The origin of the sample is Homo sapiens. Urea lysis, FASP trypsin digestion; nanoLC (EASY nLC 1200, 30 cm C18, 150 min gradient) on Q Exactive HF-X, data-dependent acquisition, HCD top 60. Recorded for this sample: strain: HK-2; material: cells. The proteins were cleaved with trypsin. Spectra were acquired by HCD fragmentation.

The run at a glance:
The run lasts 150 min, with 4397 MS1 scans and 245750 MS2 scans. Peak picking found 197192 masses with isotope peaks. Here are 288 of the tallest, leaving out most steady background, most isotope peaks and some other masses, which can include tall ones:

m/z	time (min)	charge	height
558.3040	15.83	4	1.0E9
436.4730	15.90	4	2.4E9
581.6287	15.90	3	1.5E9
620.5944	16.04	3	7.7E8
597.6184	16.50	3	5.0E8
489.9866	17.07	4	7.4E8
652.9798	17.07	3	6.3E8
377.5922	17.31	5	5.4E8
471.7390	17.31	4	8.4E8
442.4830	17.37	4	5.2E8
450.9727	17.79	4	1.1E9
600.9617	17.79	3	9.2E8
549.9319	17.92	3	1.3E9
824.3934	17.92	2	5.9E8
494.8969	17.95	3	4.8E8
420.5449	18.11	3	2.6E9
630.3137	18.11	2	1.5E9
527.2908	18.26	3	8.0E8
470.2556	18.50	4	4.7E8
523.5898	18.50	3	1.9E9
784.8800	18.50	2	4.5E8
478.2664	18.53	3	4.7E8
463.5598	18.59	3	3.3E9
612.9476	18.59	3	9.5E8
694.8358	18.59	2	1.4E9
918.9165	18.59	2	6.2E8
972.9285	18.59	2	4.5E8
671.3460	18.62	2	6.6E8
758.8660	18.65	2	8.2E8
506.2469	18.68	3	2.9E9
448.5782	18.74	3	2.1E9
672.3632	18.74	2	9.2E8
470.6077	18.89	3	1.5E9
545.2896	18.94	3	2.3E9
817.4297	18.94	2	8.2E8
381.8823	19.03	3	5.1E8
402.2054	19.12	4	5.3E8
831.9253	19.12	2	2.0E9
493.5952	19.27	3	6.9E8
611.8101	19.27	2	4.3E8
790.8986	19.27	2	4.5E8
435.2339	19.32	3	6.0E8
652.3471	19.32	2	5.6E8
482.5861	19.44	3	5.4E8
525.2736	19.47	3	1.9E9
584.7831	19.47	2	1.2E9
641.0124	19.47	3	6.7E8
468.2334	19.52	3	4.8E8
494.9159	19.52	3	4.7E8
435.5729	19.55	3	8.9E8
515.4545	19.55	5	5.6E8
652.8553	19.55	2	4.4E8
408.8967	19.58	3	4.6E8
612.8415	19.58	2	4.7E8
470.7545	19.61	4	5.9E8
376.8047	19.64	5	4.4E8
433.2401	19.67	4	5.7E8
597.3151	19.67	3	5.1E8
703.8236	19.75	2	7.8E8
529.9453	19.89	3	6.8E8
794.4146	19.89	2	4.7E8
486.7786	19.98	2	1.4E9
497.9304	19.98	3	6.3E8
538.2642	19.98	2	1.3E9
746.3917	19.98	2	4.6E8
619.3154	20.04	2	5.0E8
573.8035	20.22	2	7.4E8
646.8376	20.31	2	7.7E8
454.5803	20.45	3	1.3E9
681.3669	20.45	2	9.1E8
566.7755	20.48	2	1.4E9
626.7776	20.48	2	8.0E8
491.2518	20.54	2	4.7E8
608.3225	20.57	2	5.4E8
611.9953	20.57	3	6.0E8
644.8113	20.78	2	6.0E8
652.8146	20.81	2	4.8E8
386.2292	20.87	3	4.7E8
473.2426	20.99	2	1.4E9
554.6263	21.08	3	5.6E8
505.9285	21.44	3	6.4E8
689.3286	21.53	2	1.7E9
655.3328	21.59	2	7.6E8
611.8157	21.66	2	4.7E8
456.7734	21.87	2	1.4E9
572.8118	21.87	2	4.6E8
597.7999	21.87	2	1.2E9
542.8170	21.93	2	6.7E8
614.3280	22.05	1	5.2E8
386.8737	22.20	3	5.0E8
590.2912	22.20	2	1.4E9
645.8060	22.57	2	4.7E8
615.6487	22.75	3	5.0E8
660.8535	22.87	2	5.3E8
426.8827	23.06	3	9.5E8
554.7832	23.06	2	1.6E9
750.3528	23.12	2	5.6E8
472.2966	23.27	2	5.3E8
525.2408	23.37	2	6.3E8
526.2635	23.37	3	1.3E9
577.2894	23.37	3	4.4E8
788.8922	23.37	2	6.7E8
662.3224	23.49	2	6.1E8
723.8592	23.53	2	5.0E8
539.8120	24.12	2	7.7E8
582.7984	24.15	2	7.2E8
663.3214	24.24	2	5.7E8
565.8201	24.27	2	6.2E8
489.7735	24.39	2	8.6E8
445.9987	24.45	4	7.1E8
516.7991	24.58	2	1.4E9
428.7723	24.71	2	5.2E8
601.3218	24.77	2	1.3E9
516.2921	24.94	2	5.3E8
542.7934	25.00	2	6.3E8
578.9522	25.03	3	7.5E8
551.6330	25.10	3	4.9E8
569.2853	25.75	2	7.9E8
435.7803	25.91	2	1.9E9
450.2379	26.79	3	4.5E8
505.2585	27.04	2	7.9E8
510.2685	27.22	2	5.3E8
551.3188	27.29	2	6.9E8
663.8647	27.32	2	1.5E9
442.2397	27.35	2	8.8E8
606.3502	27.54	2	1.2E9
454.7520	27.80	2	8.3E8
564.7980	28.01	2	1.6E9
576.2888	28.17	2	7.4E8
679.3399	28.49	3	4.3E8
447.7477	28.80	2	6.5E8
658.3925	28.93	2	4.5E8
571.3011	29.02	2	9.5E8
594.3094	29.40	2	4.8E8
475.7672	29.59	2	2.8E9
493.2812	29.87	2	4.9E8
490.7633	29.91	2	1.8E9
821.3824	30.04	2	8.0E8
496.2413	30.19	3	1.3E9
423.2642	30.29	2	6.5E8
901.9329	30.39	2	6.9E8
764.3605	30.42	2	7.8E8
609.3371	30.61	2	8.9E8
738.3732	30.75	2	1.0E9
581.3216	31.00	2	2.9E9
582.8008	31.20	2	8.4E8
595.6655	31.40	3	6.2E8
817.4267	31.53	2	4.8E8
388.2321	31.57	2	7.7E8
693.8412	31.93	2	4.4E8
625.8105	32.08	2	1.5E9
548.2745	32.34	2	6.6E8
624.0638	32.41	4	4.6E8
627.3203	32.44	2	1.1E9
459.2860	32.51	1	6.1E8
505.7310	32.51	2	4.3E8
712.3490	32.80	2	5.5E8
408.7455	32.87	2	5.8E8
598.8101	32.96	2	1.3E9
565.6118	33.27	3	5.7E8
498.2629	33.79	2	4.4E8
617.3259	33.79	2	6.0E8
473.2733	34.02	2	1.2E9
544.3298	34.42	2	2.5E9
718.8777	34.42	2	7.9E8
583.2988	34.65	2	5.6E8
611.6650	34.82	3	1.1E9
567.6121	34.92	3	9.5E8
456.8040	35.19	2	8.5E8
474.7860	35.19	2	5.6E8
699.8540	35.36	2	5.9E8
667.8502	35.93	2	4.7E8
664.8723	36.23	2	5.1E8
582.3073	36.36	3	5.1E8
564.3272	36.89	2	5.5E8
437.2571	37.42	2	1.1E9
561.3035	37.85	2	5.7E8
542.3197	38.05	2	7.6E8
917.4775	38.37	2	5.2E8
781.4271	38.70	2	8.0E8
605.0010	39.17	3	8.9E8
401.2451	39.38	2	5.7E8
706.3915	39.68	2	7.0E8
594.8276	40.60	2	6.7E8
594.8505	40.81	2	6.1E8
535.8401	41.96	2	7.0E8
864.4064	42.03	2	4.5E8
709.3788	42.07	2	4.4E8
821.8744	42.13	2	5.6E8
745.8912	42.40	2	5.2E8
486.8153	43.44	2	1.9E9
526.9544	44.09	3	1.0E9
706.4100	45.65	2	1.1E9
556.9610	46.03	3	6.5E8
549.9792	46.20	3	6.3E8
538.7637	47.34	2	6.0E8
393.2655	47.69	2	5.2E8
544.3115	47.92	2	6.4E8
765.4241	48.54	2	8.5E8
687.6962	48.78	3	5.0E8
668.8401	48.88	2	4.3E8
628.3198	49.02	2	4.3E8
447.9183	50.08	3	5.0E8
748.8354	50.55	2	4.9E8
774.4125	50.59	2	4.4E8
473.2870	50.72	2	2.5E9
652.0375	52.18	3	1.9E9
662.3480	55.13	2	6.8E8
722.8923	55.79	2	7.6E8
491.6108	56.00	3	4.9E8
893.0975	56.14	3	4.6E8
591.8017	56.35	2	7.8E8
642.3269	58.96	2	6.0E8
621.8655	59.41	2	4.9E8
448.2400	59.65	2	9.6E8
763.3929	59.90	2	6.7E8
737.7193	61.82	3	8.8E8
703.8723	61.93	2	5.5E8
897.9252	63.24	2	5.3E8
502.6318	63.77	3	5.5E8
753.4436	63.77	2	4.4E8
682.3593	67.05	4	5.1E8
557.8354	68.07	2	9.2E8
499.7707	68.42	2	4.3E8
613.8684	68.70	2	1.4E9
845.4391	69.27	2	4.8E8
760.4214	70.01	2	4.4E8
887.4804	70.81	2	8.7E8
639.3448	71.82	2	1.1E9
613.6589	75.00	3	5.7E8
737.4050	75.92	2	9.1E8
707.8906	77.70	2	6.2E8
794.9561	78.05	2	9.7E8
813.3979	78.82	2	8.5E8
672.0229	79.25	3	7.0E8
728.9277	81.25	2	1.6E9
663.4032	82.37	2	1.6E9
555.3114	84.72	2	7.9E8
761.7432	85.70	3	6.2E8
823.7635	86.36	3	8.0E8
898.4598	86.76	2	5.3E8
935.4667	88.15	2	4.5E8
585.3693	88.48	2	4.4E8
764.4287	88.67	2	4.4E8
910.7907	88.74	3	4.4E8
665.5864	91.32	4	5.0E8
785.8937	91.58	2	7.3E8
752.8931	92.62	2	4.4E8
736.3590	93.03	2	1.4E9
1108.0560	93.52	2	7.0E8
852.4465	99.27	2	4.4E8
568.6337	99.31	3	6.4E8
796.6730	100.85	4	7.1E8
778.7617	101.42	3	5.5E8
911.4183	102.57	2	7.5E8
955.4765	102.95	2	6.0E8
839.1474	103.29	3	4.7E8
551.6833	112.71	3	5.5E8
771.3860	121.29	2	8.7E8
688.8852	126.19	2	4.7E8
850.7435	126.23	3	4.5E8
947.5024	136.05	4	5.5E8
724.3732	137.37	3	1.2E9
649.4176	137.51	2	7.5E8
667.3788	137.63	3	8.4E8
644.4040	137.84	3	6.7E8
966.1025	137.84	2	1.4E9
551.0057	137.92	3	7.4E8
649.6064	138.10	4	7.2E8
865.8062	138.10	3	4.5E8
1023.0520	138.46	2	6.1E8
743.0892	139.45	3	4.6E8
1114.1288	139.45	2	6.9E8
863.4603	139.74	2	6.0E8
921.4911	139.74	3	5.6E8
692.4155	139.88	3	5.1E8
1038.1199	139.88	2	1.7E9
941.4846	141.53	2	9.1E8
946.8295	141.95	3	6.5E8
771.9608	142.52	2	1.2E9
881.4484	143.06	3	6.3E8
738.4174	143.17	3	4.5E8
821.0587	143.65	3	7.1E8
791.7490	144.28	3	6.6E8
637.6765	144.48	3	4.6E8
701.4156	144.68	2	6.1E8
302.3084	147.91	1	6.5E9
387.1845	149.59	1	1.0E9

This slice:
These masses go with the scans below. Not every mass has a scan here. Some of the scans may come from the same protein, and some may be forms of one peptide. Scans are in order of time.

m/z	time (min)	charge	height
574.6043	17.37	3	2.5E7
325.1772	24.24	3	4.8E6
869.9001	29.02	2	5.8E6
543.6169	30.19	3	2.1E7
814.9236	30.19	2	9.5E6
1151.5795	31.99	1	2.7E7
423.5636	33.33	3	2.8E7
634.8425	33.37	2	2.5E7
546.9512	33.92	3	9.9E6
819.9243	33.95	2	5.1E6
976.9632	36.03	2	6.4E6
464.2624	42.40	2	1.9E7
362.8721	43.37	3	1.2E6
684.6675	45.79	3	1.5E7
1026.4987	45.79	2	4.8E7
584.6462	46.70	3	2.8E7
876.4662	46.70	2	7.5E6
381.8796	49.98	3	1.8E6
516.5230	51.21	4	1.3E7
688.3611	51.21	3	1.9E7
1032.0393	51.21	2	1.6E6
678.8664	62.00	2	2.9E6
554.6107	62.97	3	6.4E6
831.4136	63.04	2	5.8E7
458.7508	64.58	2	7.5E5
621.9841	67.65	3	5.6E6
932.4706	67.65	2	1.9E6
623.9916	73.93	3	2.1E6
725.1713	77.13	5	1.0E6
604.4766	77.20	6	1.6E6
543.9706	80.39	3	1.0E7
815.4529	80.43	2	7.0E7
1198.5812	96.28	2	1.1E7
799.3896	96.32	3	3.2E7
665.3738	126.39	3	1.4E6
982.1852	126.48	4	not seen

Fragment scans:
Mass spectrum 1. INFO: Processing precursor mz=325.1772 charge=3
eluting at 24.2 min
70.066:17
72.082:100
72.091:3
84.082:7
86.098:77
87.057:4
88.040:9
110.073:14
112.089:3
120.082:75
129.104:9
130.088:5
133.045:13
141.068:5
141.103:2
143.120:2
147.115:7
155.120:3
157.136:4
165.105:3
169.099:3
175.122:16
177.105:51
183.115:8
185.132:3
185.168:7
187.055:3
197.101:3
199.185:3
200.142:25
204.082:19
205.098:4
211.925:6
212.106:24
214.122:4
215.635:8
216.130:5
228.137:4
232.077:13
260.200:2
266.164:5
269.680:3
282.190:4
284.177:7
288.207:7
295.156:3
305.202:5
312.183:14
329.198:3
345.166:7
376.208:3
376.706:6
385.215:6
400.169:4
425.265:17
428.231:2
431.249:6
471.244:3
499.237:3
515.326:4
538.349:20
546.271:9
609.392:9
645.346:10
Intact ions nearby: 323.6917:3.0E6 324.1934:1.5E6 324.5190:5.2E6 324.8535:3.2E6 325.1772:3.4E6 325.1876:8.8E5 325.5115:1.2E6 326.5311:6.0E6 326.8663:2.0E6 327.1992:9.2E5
Peak identities: y1 (175.122), y2 (312.183), y3 (425.265), y4 (538.349), y4++ (269.680), y5 (609.392), y5++ (305.202), y6++ (385.215), b2 (205.098), y2-NH3 (295.156), y6-NH3++ (376.706), a2 (177.105), int(AL-CO) (157.136), int(AL) (185.132), int(C[+57.0215]A-CO) (204.082), int(C[+57.0215]A) (232.077), int(C[+57.0215]AL) (345.166), imm L/I (86.098), imm H (110.073), imm R-NH3 (112.089), imm F (120.082), imm C(cam) (133.045)
Sequences that fit: {"GFC[+57.0215]ALIHR": "99%"}

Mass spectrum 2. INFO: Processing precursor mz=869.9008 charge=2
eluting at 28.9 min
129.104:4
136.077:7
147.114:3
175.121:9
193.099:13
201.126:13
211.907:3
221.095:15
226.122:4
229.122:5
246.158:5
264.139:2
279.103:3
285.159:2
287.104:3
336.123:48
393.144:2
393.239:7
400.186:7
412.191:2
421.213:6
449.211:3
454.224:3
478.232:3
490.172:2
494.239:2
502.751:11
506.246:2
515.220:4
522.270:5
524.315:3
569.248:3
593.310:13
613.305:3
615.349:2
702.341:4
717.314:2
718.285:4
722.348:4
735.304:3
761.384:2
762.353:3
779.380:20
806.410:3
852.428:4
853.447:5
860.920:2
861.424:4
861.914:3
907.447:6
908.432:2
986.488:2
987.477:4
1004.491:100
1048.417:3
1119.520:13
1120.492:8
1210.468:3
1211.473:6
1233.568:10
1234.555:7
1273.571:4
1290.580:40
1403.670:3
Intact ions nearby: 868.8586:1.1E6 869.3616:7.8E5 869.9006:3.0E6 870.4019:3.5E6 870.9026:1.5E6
Peak identities: y1 (175.121), y2 (246.158), y4 (522.270), y5 (593.310), y6 (722.348), y7 (779.380), y8 (907.447), y8++ (454.224), y9 (1004.491), y9++ (502.751), y10 (1119.520), y11 (1233.568), y12 (1290.580), y13 (1403.670), y13++ (702.341), b2 (221.095), b3 (336.123), b4 (449.211), b7 (735.304), y7-NH3 (762.353), y9-H2O (986.488), y9-NH3 (987.477), y9-NH3++ (494.239), y12-NH3 (1273.571), b7-NH3 (718.285), a2 (193.099), a4 (421.213), int(DI-CO) (201.126), int(PQ) (226.122), int(DI) (229.122), int(YD) (279.103), int(IGN) (285.159), int(GND) (287.104), int(DIGN) (400.186), imm Y (136.077)
Sequences that fit: {"GYDIGNDPQGEAEFAR": "99%"}

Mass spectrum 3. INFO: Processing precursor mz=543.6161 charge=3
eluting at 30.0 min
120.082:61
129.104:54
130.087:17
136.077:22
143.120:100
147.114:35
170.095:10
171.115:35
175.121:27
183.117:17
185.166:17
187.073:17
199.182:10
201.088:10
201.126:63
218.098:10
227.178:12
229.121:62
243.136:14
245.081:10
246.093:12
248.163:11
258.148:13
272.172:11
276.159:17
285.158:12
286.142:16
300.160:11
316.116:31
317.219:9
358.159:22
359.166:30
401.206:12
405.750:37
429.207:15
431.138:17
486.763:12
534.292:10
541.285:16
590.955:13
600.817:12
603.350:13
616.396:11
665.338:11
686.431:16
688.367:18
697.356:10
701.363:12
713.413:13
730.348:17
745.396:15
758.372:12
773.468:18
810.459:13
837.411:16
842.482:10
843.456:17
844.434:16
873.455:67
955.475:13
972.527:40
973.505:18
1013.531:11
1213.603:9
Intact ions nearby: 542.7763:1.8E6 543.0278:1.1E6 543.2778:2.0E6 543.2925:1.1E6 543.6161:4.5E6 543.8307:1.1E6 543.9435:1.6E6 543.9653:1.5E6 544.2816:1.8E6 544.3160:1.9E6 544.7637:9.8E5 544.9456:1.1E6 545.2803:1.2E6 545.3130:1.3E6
Peak identities: y1 (147.114), y2 (276.159), y8 (873.455), y9 (972.527), y9++ (486.763), y11++ (600.817), y12++ (665.338), y14++ (758.372), b2 (229.121), b3 (300.160), b4 (429.207), y1-H2O (129.104), y1-NH3 (130.087), y2-H2O (258.148), y6-H2O (697.356), y9-NH3 (955.475), y10-H2O++ (534.292), a2 (201.126), a4 (401.206), int(DAE) (316.116)
Sequences that fit: {"LDAEDIVGTARPDEK": "99%"}

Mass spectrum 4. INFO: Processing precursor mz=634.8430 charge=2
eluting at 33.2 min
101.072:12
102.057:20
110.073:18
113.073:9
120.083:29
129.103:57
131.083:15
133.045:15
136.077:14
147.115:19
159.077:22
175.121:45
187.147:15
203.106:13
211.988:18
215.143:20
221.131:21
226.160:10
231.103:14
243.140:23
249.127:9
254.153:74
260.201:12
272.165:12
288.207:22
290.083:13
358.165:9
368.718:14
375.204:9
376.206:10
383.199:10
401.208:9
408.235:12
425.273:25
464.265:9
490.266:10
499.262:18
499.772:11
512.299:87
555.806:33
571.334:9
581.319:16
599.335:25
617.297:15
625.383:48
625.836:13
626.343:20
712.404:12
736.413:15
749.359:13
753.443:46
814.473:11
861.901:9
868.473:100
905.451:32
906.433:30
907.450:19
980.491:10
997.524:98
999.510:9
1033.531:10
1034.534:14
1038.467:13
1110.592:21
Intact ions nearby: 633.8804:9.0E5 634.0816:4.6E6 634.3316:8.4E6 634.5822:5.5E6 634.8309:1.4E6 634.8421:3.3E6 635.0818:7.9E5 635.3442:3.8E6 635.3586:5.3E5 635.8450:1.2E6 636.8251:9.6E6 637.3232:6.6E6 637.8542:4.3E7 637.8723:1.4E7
Peak identities: y1 (175.121), y2 (288.207), y3 (425.273), y4 (512.299), y5 (625.383), y6 (753.443), y7 (868.473), y8 (997.524), y8++ (499.262), y9 (1110.592), y9++ (555.806), b2 (159.077), b3 (272.165), b4 (401.208), y3-NH3 (408.235), y6-NH3 (736.413), y6-NH3++ (368.718), y8-NH3 (980.491), y8-H2O++ (490.266), b3-H2O (254.153), b4-H2O (383.199), a2 (131.083), p-H2O++ (625.836), int(TL-CO) (187.147), int(TL) (215.143), int(LED) (358.165), imm Q (101.072), imm E (102.057), imm H (110.073)
Sequences that fit: {"GTLEDQLSHLR": "99%"}

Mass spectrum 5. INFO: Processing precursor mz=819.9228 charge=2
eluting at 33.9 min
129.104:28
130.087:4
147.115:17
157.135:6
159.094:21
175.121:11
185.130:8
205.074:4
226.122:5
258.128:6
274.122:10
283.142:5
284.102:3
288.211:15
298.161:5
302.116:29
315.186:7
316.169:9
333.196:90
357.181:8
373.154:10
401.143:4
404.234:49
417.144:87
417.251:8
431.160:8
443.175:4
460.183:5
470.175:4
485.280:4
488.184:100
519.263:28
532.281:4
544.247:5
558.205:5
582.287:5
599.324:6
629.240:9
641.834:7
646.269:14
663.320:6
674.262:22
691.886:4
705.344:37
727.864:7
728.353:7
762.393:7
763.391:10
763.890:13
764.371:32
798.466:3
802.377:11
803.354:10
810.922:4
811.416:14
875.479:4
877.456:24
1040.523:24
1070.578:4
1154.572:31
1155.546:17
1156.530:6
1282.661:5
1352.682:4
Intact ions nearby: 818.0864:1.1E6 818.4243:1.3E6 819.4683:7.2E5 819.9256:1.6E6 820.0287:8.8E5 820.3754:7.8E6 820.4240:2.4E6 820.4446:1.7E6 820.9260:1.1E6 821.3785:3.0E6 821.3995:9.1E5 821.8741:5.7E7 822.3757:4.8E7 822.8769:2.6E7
Peak identities: y1 (175.121), y2 (288.211), y3 (417.251), y4 (532.281), y5 (663.320), y6 (764.371), y7 (877.456), y8 (1040.523), y9 (1154.572), y10 (1282.661), y10++ (641.834), y12++ (727.864), y13++ (763.391), b2 (185.130), b4 (357.181), b5 (485.280), b6 (599.324), b7 (762.393), b8 (875.479), b6-NH3 (582.287), a2 (157.135), p-H2O++ (810.922), p-NH3++ (811.416), y13++ isotope (763.890)
Sequences that fit: {"LAGDKNYITMDELR": "99%"}

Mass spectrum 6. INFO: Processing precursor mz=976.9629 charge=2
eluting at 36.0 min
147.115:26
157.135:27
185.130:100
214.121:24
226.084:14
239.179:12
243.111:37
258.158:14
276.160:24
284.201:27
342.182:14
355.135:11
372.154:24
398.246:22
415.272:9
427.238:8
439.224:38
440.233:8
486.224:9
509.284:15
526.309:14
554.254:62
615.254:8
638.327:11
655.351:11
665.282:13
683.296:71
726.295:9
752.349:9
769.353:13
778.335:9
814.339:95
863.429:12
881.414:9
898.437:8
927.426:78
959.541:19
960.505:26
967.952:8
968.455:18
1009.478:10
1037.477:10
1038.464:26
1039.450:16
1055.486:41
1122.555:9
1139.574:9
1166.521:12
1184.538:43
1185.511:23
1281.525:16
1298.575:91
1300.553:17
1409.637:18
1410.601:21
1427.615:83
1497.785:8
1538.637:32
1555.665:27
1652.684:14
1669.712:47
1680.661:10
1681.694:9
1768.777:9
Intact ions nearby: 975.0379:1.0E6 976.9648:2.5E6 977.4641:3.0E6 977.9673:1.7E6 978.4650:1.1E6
Peak identities: y1 (147.115), y2 (276.160), y3 (439.224), y4 (554.254), y5 (683.296), y6 (814.339), y7 (927.426), y8 (1055.486), y9 (1184.538), y10 (1298.575), y11 (1427.615), y12 (1555.665), y12++ (778.335), y13 (1669.712), y14 (1768.777), b2 (185.130), b3 (284.201), b4 (398.246), b5 (526.309), b6 (655.351), b8 (898.437), b10 (1139.574), y5-H2O (665.282), y8-H2O (1037.477), y8-NH3 (1038.464), y9-H2O (1166.521), y11-NH3 (1410.601), y12-NH3 (1538.637), y13-NH3 (1652.684), b5-NH3 (509.284), b6-NH3 (638.327), b8-NH3 (881.414), b9-NH3 (1009.478), b10-NH3 (1122.555), a2 (157.135), p-H2O++ (967.952), p-NH3++ (968.455), int(VN) (214.121), int(NQ) (243.111), int(VNQ) (342.182), int(NQE) (372.154)
Sequences that fit: {"LAVNQENEQLMEDYEK": "99%"}

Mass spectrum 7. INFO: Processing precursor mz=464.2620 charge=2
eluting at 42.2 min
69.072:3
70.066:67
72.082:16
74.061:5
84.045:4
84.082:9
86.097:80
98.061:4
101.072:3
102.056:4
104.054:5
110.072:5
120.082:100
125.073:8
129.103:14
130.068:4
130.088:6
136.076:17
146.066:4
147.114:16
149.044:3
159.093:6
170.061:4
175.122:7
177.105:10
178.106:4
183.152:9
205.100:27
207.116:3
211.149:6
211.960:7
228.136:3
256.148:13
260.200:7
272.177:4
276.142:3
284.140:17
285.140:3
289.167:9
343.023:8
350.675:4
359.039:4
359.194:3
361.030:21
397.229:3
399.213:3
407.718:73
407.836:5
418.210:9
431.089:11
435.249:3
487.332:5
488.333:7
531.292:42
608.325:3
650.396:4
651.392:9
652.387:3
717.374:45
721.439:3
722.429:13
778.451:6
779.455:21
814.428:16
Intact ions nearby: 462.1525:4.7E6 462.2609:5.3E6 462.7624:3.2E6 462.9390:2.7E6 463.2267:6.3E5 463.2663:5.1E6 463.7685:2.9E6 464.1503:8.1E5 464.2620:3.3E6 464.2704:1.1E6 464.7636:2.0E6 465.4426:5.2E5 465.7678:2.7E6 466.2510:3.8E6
Peak identities: y1 (175.122), y2 (289.167), y3 (418.210), y4 (531.292), y5 (717.374), y5++ (359.194), y6 (814.428), y6++ (407.718), b2 (211.149), b3 (397.229), y5-NH3++ (350.675), y6-NH3++ (399.213), a2 (183.152), imm P (70.066), imm E-H2O (84.045), imm L/I (86.097), imm E (102.056), imm W (159.093)
Sequences that fit: {"IPWLENR": "99%"}

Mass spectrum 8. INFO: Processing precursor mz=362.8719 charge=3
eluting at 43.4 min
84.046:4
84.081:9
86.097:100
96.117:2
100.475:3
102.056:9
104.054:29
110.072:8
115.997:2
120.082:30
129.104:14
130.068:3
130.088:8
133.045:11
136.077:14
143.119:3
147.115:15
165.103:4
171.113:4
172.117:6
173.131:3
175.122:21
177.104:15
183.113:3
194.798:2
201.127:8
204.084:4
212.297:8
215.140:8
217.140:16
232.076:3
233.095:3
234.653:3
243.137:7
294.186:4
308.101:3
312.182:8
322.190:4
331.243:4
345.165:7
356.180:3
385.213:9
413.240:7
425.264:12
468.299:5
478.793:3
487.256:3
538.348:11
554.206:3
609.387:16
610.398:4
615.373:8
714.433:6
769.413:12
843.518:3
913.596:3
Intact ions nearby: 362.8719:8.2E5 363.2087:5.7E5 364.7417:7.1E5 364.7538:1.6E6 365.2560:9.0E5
Against scan 1, this peptide measures about 113.08 Da heavier. Recurring here: scan 1's y1, y2, y3, y4, y5 and y6++.
Peak identities: y1 (175.122), y2 (312.182), y3 (425.264), y4 (538.348), y5 (609.387), y6 (769.413), y6++ (385.213), y8++ (487.256), b2 (171.113), a2 (143.119), int(C[+57.0215]A) (232.076), imm L/I (86.097), imm H (110.072), imm F (120.082), imm C(cam) (133.045)
Sequences that fit: {"LGFC[+57.0215]ALIHR": "99%"}

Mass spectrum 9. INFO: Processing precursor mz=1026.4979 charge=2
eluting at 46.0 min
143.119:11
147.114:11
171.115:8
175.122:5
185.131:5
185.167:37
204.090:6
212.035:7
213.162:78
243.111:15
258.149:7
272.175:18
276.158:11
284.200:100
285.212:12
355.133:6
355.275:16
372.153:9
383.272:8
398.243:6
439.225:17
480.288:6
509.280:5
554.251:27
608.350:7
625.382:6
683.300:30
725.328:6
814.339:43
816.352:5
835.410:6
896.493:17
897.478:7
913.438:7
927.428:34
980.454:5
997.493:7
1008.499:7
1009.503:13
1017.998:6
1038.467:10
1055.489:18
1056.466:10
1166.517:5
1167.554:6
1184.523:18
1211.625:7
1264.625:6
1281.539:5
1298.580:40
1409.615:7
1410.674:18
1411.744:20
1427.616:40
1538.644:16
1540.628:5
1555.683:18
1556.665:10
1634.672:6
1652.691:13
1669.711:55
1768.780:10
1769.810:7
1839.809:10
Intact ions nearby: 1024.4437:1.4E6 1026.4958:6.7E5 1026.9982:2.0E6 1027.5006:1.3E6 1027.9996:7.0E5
Relative to scan 6, this peptide measures about 99.07 Da heavier. The peaks in common include scan 6's y7, y8, y9, y10, y11, y12, y13 and y14. Moved by the same mass: that scan's b2 to 284.200 (b3 here), b3 to 383.272 (b4 here), b5 to 625.382 (b6 here), b8 to 997.493 (b9 here).
Peak identities: y1 (147.114), y2 (276.158), y3 (439.225), y4 (554.251), y5 (683.300), y6 (814.339), y7 (927.428), y8 (1055.489), y9 (1184.523), y10 (1298.580), y11 (1427.616), y12 (1555.683), y13 (1669.711), y14 (1768.780), y15 (1839.809), b2 (213.162), b3 (284.200), b4 (383.272), b6 (625.382), b9 (997.493), y2-H2O (258.149), y8-NH3 (1038.467), y9-H2O (1166.517), y10-NH3 (1281.539), y11-H2O (1409.615), y12-NH3 (1538.644), y13-NH3 (1652.691), b5-NH3 (480.288), b6-NH3 (608.350), a2 (185.167), a4 (355.275), p-NH3++ (1017.998), int(AV-CO) (143.119), int(AV) (171.115), int(LA) (185.131), int(NQ) (243.111), int(NQE) (372.153), int(LAVN) (398.243)
Sequences that fit: {"VLAVNQENEQLMEDYEK": "99%"}

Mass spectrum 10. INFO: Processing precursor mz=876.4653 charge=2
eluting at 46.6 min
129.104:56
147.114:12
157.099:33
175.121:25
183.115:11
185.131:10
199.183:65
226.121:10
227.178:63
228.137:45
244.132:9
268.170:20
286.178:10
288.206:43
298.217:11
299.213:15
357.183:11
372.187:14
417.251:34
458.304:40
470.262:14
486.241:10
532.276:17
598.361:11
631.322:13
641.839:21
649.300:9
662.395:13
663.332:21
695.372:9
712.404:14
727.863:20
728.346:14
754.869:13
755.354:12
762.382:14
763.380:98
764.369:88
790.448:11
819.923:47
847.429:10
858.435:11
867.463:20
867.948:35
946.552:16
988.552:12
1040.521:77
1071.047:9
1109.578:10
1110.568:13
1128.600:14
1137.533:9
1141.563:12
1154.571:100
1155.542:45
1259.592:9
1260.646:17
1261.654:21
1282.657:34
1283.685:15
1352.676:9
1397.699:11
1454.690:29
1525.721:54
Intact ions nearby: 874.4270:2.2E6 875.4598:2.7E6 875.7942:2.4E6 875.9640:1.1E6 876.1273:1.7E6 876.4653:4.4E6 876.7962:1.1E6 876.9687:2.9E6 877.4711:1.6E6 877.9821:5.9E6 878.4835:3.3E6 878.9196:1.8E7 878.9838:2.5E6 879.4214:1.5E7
Against scan 5, the neutral mass is about 113.08 Da heavier. Shared peaks include that scan's y5, y6, y8, y9, y10, y10++, y12++ and y13++. Moved by the same mass: that scan's b2 to 298.217 (b3 here), b4 to 470.262 (b5 here), b5 to 598.361 (b6 here), b6 to 712.404 (b7 here), b8 to 988.552 (b9 here).
Peak identities: y1 (175.121), y2 (288.206), y3 (417.251), y4 (532.276), y5 (663.332), y6 (764.369), y8 (1040.521), y9 (1154.571), y10 (1282.657), y10++ (641.839), y11 (1397.699), y12 (1454.690), y12++ (727.863), y13 (1525.721), y13++ (763.380), y14++ (819.923), b2 (227.178), b3 (298.217), b5 (470.262), b6 (598.361), b7 (712.404), b9 (988.552), y9-NH3 (1137.533), y13-NH3++ (754.869), b7-NH3 (695.372), b8-NH3 (858.435), a2 (199.183), p-H2O++ (867.463), p-NH3++ (867.948), int(LA) (185.131), int(DK) (244.132), int(LAGD) (357.183)
Sequences that fit: {"ILAGDKNYITMDELR": "99%"}

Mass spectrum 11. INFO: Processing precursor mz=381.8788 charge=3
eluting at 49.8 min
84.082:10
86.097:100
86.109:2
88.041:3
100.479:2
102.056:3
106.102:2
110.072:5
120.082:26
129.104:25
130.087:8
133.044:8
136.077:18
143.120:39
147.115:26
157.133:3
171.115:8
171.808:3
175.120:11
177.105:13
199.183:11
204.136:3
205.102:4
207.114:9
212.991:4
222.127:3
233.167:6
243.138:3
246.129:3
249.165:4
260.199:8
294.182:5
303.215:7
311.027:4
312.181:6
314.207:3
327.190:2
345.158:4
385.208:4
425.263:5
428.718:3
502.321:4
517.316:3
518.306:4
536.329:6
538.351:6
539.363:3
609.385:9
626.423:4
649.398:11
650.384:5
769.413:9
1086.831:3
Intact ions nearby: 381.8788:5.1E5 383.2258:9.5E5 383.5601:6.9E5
Against scan 8, this peptide measures about 57.02 Da heavier. Shared peaks include scan 8's y1, y2, y3, y4, y5, y6 and y6++.
Peak identities: y1 (175.120), y2 (312.181), y3 (425.263), y4 (538.351), y5 (609.385), y6 (769.413), y6++ (385.208), b2 (171.115), a2 (143.120), imm L/I (86.097), imm H (110.072), imm F (120.082), imm C(cam) (133.044)
Sequences that fit: {"GLGFC[+57.0215]ALIHR": "99%"}

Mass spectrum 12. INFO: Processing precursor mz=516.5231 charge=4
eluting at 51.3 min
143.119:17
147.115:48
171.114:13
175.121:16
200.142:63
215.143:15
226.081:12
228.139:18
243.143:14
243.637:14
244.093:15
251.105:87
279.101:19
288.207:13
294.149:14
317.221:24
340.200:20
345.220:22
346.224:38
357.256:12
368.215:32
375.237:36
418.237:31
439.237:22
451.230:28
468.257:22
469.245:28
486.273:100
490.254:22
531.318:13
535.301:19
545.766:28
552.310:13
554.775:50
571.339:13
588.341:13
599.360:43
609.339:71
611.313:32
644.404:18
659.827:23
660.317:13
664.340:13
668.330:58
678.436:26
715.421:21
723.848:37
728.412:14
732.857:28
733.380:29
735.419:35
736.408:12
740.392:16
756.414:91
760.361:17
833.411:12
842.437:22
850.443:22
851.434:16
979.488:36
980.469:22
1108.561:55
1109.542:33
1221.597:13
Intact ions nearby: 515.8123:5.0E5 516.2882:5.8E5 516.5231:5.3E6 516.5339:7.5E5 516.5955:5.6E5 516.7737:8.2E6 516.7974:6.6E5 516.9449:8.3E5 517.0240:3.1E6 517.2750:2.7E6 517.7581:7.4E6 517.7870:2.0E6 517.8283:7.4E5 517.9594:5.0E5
Peak identities: y1 (147.115), y3 (317.221), y5 (588.341), y6 (735.419), y6++ (368.215), y7 (850.443), y8 (979.488), y8++ (490.254), y9++ (554.775), y10 (1221.597), y10++ (611.313), y11++ (668.330), y12++ (732.857), b2 (200.142), b5 (486.273), b5++ (243.637), b6 (599.360), b7 (728.412), b8 (842.437), y7-NH3 (833.411), y9-H2O++ (545.766), y11-NH3++ (659.827), y12-H2O++ (723.848), b4-H2O (340.200), b5-H2O (468.257), b5-NH3 (469.245), int(GL-CO) (143.119), int(GL) (171.114), int(EN) (244.093)
Sequences that fit: {"KAGTQIENIEEDFRDGLK": "99%"}

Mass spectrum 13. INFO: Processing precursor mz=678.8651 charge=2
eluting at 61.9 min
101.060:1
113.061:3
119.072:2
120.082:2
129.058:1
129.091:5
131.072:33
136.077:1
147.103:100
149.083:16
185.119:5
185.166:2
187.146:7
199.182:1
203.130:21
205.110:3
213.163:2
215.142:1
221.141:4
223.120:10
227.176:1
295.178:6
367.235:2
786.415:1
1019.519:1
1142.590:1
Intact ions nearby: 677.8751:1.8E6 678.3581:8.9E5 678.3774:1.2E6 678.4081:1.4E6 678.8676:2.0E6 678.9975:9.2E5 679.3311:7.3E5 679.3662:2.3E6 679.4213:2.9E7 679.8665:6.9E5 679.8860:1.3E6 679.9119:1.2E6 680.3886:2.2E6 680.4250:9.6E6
Peak identities: y6 (786.415), y9 (1142.590), b2 (215.142), a2 (187.146), imm Y (136.077)
Sequences that fit: {"TIDQLYLEYAK": "30%"}

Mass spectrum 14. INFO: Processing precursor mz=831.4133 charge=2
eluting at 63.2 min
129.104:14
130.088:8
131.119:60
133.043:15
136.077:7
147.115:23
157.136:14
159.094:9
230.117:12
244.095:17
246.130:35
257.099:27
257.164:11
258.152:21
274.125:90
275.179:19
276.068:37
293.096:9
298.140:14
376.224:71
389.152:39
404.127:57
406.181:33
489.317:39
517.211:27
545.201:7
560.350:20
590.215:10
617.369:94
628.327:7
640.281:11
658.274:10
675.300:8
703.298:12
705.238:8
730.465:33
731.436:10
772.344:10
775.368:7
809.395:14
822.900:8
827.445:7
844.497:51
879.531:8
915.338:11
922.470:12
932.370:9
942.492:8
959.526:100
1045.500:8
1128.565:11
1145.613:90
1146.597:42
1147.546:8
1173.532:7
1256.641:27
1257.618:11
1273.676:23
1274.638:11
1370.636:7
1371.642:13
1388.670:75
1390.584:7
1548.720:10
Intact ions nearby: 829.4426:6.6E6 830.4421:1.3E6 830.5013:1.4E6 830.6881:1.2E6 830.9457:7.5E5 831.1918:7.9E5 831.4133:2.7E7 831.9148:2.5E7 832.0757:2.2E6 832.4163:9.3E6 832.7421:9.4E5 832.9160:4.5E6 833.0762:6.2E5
Peak identities: y1 (147.115), y2 (275.179), y3 (376.224), y4 (489.317), y5 (560.350), y6 (617.369), y7 (730.465), y8 (844.497), y9 (959.526), y10 (1145.613), y11 (1273.676), y12 (1388.670), y13 (1548.720), b2 (274.125), b3 (389.152), b4 (517.211), b5 (703.298), b7 (932.370), b10 (1173.532), y1-H2O (129.104), y1-NH3 (130.088), y2-H2O (257.164), y2-NH3 (258.152), y9-NH3 (942.492), y10-NH3 (1128.565), y11-NH3 (1256.641), y11-H2O++ (628.327), y12-NH3 (1371.642), b7-NH3 (915.338), b12-NH3 (1370.636), a2 (246.130), a5 (675.300), p-NH3++ (822.900), int(TQ) (230.117), int(DQ) (244.095), int(C[+57.0215]D) (276.068), int(C[+57.0215]DQ) (404.127), imm C(cam) (133.043), imm W (159.094)
Sequences that fit: {"IC[+57.0215]DQWDNLGALTQK": "99%"}

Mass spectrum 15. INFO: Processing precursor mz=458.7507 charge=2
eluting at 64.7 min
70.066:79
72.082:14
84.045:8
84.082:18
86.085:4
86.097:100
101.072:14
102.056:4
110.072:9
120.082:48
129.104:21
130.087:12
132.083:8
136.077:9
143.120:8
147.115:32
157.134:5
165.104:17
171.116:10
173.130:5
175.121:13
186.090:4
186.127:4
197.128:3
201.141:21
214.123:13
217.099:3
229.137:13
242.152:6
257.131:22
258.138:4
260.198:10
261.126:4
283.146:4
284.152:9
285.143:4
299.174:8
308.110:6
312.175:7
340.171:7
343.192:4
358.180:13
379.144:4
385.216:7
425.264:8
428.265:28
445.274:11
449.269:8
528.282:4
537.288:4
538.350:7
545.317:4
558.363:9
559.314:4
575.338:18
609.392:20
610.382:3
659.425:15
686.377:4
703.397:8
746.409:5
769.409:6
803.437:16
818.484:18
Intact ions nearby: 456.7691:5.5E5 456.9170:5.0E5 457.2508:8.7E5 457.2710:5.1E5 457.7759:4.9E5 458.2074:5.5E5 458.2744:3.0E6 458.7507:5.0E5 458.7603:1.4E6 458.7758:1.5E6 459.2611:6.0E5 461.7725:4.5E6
Compared with scan 1, this peptide measures about 57.02 Da lighter. Recurring here: that scan's y1, y2, y3, y4, y5 and y6++.
Peak identities: y1 (175.121), y2 (312.175), y3 (425.264), y4 (538.350), y5 (609.392), y6 (769.409), y6++ (385.216), b2 (308.110), b3 (379.144), imm L/I (86.097), imm H (110.072), imm F (120.082)
Sequences that fit: {"FC[+57.0215]ALIHR": "80%", "FC[+57.0215]AILHR": "5%"}
Mass alone cannot separate the I and L versions.

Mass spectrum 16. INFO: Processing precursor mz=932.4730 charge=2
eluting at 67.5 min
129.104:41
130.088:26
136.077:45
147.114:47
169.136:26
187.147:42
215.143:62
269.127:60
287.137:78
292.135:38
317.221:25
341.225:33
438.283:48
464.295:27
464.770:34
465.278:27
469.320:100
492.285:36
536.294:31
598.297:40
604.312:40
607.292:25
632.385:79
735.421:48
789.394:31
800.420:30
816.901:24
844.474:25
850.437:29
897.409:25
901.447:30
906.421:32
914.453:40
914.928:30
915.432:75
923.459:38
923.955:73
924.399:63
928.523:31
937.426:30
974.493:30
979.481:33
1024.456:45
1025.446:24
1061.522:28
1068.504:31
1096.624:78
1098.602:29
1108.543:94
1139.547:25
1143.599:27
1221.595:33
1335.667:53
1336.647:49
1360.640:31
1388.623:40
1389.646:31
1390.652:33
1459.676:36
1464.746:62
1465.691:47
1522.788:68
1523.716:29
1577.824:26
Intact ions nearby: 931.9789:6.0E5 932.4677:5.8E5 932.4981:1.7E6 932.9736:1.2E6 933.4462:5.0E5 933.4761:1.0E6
Relative to scan 12, this peptide measures about 199.13 Da lighter. Shared peaks include scan 12's y1, y3, y6, y7, y8 and y10. Shifted by that mass: scan 12's b5 to 287.137 (b3 here).
Peak identities: y1 (147.114), y3 (317.221), y6 (735.421), y7 (850.437), y8 (979.481), y9 (1108.543), y10 (1221.595), y11 (1335.667), y13++ (789.394), b3 (287.137), y1-H2O (129.104), y1-NH3 (130.088), b3-H2O (269.127), p-H2O++ (923.459), p-NH3++ (923.955)
Sequences that fit: {"GTQIENIEEDFRDGLK": "99%"}

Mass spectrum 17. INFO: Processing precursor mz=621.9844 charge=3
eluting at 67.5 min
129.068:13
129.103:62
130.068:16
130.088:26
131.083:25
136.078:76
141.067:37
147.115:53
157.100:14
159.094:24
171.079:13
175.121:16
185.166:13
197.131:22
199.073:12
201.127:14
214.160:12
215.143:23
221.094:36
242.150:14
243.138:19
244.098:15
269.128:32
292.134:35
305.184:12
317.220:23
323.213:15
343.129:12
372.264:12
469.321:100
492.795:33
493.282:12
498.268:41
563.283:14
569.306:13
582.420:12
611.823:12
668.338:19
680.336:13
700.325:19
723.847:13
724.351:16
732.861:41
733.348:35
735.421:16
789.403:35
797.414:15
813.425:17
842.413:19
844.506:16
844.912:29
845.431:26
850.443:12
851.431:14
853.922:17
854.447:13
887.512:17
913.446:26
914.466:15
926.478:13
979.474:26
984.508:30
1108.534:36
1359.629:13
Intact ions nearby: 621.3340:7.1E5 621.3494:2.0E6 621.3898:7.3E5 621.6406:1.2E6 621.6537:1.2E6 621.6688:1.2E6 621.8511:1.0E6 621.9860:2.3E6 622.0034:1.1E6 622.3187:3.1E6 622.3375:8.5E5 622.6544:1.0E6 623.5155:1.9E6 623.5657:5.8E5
Same neutral mass as scan 16, in a different charge state and at about the same time. The peaks in common include scan 16's y1, y3, y6, y7, y8, y9 and y13++.
Peak identities: y1 (147.115), y3 (317.220), y6 (735.421), y7 (850.443), y8 (979.474), y9 (1108.534), y11++ (668.338), y12++ (732.861), y13++ (789.403), y1-H2O (129.103), y1-NH3 (130.088), y12-H2O++ (723.847), y12-NH3++ (724.351), y14-NH3++ (844.912), b2-H2O (141.067), b3-H2O (269.128), a2 (131.083)
Sequences that fit: {"GTQIENIEEDFRDGLK": "99%"}

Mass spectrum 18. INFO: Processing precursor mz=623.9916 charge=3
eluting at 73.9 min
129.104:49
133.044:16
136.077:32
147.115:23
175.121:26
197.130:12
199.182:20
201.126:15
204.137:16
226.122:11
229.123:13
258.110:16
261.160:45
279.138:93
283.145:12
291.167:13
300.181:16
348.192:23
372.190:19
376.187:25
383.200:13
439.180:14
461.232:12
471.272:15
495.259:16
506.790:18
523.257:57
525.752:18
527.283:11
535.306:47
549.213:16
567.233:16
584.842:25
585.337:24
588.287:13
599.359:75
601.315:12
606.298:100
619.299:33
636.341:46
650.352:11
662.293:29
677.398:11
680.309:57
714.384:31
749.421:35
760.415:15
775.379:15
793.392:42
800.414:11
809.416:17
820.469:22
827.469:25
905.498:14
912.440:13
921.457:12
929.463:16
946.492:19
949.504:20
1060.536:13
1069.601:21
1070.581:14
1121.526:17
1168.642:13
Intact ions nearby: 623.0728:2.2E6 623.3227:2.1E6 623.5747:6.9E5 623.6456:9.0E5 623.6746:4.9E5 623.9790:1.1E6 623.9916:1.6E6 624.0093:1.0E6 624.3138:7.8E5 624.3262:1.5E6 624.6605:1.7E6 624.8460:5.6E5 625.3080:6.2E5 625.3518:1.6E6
Peak identities: y1 (147.115), y2 (261.160), y3 (376.187), y4 (523.257), y5 (636.341), y6 (749.421), y7 (820.469), y8 (949.504), b5 (567.233), b6 (680.309), b7 (793.392), b8 (921.457), b8++ (461.232), b9++ (525.752), b10 (1121.526), y1-H2O (129.104), y9-NH3 (1060.536), b5-H2O (549.213), b6-H2O (662.293), b7-H2O (775.379)
Sequences that fit: {"EGDHQLIQEALIFDNK": "99%"}

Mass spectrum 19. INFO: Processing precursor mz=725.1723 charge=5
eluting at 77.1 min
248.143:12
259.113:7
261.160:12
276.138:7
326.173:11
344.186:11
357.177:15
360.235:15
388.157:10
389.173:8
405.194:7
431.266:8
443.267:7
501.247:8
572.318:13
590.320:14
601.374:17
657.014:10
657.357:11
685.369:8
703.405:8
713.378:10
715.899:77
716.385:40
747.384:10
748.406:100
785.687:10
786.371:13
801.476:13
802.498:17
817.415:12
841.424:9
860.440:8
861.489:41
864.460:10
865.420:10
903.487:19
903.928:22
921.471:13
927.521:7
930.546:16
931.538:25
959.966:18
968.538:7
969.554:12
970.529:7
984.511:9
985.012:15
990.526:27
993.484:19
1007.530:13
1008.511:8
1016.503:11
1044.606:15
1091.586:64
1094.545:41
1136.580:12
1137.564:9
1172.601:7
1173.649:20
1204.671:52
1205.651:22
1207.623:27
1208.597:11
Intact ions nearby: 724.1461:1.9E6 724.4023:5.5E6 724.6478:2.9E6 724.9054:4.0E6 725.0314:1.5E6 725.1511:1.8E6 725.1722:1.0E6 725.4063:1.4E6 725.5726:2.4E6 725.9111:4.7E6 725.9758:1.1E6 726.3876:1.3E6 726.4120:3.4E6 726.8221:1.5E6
Peak identities: y15++ (959.966), y16++ (1016.503), y25+++ (1008.511), b3 (357.177)
Sequences that fit: {"IDQLEGDHQLIQEALIFDNKHTNYTMEHIR": "60%"}

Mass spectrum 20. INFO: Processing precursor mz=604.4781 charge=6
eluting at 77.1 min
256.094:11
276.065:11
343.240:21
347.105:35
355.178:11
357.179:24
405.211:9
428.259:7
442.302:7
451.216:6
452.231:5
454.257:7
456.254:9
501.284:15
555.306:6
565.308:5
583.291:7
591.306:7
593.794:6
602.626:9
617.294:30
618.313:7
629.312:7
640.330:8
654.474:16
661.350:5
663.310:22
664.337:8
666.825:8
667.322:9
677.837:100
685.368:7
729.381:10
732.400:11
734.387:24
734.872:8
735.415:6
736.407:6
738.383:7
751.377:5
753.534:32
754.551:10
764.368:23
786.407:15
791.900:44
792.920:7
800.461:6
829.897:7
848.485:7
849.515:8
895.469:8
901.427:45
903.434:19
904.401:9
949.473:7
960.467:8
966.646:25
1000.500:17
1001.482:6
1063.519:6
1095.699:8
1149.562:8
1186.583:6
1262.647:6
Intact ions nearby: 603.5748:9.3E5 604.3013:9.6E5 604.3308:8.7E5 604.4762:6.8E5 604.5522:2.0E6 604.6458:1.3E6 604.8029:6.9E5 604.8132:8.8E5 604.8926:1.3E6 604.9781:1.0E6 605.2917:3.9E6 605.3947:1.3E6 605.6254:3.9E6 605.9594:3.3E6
Peak identities: y6 (786.407), y7 (949.473), y8 (1063.519), y8+++ (355.178), y13++ (829.897), y14++ (903.434), y14+++ (602.626), y15+++ (640.330), b3 (357.179), b10 (1149.562), b11 (1262.647), y5-H2O (667.322), b13-H2O++ (751.377)
Sequences that fit: {"IDQLEGDHQLIQEALIFDNKHTNYTMEHIR": "90%"}
Apparently also in the isolation window: IENVVLVVPVK, charge 2, m/z 604.89; its peaks: y3 (343.240), b4 (456.254), y7 (753.534), y9 (966.646), y10 (1095.699)

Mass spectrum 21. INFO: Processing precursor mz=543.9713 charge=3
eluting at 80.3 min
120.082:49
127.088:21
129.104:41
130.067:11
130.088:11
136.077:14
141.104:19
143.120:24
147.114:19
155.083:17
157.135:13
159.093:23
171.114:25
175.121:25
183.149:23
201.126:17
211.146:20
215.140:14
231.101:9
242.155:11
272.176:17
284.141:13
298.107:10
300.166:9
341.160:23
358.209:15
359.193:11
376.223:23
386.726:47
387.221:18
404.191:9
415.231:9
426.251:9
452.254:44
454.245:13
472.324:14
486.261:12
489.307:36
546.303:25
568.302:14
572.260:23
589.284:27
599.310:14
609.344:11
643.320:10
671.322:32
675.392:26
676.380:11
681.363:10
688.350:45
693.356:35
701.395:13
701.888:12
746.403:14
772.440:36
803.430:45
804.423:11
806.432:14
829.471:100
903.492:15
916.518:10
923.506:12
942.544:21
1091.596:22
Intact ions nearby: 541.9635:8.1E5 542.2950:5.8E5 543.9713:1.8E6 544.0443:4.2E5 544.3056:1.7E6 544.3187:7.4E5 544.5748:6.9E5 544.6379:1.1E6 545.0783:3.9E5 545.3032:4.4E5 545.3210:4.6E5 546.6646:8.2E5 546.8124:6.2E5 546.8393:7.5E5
Peak identities: y1 (147.114), y3 (376.223), y4 (489.307), y5 (675.392), y6 (772.440), y6++ (386.726), y7 (829.471), y7++ (415.231), y8 (942.544), b4 (404.191), b6 (589.284), b7 (688.350), y1-H2O (129.104), y1-NH3 (130.088), y3-H2O (358.209), y3-NH3 (359.193), b6-NH3 (572.260), b7-NH3 (671.322), imm F (120.082), imm W (159.093)
Sequences that fit: {"FGAQANVIGPWIQTK": "99%"}

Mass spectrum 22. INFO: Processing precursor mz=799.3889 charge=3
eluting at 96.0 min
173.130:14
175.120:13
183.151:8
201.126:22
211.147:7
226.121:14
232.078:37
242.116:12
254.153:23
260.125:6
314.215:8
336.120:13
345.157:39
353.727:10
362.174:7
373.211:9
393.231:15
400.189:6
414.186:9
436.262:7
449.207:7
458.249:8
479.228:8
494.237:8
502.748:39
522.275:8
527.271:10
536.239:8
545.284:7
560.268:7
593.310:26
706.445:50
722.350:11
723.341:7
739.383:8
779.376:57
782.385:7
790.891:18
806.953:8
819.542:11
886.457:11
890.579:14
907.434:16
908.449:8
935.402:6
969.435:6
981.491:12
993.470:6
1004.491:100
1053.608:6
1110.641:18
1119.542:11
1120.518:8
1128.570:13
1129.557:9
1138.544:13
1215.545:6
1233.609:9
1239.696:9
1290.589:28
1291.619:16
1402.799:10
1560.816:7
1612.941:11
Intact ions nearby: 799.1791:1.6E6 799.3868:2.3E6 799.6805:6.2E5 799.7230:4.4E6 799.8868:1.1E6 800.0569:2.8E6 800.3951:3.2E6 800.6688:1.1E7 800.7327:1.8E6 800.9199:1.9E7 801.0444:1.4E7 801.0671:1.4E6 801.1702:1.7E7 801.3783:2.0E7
Relative to scan 2, this peptide measures about 657.36 Da heavier. Shared peaks include scan 2's y4, y5, y6, y7, y8, y9, y9++ and y12. Shifted by that mass: that scan's b3 to 993.470 (b9 here).
Peak identities: y1 (175.120), y3 (393.231), y4 (522.275), y5 (593.310), y6 (722.350), y7 (779.376), y8 (907.434), y9 (1004.491), y9++ (502.748), y10++ (560.268), y12 (1290.589), b2 (232.078), b3 (345.157), b4 (458.249), b5 (545.284), b9 (993.470), y9-NH3++ (494.237), y11-H2O (1215.545), b5-H2O (527.271), int(IS-CO) (173.130), int(IS) (201.126), int(PQ) (226.121), int(GYD) (336.120), int(DIGN) (400.189), int(LGYD) (449.207)
Sequences that fit: {"AC[+57.0215]LISLGYDIGNDPQGEAEFAR": "99%"}

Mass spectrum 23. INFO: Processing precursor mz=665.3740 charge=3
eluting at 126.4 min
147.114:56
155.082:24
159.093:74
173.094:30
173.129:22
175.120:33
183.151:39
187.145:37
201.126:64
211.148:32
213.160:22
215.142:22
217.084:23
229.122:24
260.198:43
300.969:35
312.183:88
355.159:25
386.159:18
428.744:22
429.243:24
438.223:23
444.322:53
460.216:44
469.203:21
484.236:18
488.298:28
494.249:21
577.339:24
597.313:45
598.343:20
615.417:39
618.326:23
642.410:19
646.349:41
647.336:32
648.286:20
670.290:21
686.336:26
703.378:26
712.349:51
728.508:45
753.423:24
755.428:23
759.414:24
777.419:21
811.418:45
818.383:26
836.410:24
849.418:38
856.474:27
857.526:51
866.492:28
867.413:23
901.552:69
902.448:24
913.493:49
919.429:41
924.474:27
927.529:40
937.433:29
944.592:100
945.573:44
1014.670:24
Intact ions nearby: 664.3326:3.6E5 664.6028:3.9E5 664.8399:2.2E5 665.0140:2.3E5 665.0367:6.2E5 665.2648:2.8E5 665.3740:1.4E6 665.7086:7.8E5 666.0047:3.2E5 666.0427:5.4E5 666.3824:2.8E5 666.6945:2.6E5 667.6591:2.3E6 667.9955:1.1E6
Peak identities: y1 (147.114), y2 (260.198), y3++ (187.145), y4 (444.322), y5 (615.417), y6 (728.508), y8 (944.592), b8 (937.433), b14++ (811.418), b3-NH3 (355.159), b7-H2O (818.383), b8-H2O (919.429), b8-H2O++ (460.216)
Sequences that fit: {"QKDYETATLSEIK[+43.0058]ALLK": "90%"}

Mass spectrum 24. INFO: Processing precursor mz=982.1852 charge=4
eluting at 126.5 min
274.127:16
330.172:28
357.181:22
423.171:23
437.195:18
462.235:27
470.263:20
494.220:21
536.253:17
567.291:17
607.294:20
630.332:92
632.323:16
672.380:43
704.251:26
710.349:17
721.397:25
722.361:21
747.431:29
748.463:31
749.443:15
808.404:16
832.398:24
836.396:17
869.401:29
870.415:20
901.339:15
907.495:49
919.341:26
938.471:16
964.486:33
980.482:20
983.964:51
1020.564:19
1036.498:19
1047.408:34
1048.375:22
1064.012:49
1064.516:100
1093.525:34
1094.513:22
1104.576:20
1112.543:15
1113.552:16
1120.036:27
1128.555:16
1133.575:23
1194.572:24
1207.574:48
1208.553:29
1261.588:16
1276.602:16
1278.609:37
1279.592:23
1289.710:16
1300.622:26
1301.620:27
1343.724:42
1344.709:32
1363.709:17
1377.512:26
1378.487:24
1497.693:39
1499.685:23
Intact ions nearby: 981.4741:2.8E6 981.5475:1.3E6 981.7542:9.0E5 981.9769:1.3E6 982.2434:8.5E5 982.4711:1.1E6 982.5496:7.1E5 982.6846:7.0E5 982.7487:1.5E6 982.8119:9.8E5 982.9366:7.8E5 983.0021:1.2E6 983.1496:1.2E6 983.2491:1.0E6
Peak identities: y3 (462.235), y5 (630.332), y17++ (1064.012), b5 (704.251), b7 (919.341), b8 (1047.408), b11 (1377.512), b7-H2O (901.339), y17++ isotope (1064.516)
Sequences that fit: {"[+42.0106]-MDHYDSQQTNDYMQPEEDWDRDLLLDPAWEK": "60%"}

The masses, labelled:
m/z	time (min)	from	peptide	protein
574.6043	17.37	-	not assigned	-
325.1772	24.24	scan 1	GFC[+57.0215]ALIHR	ACTN1
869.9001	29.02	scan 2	GYDIGNDPQGEAEFAR	ACTN1
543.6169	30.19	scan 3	LDAEDIVGTARPDEK	ACTN1
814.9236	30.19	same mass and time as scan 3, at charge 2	LDAEDIVGTARPDEK	ACTN1
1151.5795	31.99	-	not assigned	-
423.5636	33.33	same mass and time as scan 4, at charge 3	GTLEDQLSHLR	ACTN1
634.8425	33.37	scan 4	GTLEDQLSHLR	ACTN1
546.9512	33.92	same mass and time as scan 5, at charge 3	LAGDKNYITMDELR	ACTN1
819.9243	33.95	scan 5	LAGDKNYITMDELR	ACTN1
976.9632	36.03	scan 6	LAVNQENEQLMEDYEK	ACTN1
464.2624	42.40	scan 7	IPWLENR	ACTN1 (or a close relative)
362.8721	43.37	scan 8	LGFC[+57.0215]ALIHR	ACTN1
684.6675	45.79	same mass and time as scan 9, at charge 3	VLAVNQENEQLMEDYEK	ACTN1
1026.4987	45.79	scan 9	VLAVNQENEQLMEDYEK	ACTN1
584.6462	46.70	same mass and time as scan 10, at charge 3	ILAGDKNYITMDELR	ACTN1
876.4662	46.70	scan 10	ILAGDKNYITMDELR	ACTN1
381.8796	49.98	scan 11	GLGFC[+57.0215]ALIHR	ACTN1
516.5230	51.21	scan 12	KAGTQIENIEEDFRDGLK	ACTN1
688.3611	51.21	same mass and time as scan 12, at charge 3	KAGTQIENIEEDFRDGLK	ACTN1
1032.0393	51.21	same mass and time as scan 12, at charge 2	KAGTQIENIEEDFRDGLK	ACTN1
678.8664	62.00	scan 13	TIDQLYLEYAK (only a guess)	ACTN1, if the peptide is right
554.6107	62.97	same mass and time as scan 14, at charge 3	IC[+57.0215]DQWDNLGALTQK	ACTN1
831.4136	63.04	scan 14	IC[+57.0215]DQWDNLGALTQK	ACTN1
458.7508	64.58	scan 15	FC[+57.0215]ALIHR (I or L uncertain)	ACTN1 (or a close relative)
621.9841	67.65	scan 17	GTQIENIEEDFRDGLK	ACTN1
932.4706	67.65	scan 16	GTQIENIEEDFRDGLK	ACTN1
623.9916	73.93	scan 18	EGDHQLIQEALIFDNK	ACTN1
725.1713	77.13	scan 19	IDQLEGDHQLIQEALIFDNKHTNYTMEHIR (uncertain)	ACTN1, if the peptide is right
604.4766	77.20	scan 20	IDQLEGDHQLIQEALIFDNKHTNYTMEHIR	ACTN1
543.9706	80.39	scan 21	FGAQANVIGPWIQTK	ACTN1
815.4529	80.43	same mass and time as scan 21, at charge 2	FGAQANVIGPWIQTK	ACTN1
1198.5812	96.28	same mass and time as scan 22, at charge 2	AC[+57.0215]LISLGYDIGNDPQGEAEFAR	ACTN1
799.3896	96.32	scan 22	AC[+57.0215]LISLGYDIGNDPQGEAEFAR	ACTN1
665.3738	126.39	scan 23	QKDYETATLSEIK[+43.0058]ALLK	ACTN1
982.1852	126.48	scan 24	[+42.0106]-MDHYDSQQTNDYMQPEEDWDRDLLLDPAWEK (uncertain)	ACTN1, if the peptide is right

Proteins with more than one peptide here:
- Scans 1, 2, 3, 4, 5, 6, 7, 8, 9, 10, 11, 12, 14, 15, 16, 17, 18, 20, 21, 22 and 23: 20 peptides of Alpha-actinin-1 (ACTN1, P12814). These scans cover residues 47-64, 176-185, 222-236, 265-281, 294-300, 419-435, 479-492, 635-649, 662-672, 685-714, 773-794 and 835-849 of its 892 residues. 2 of the peptides could also come from a close relative. Scans 13, 19 and 24 may belong here too.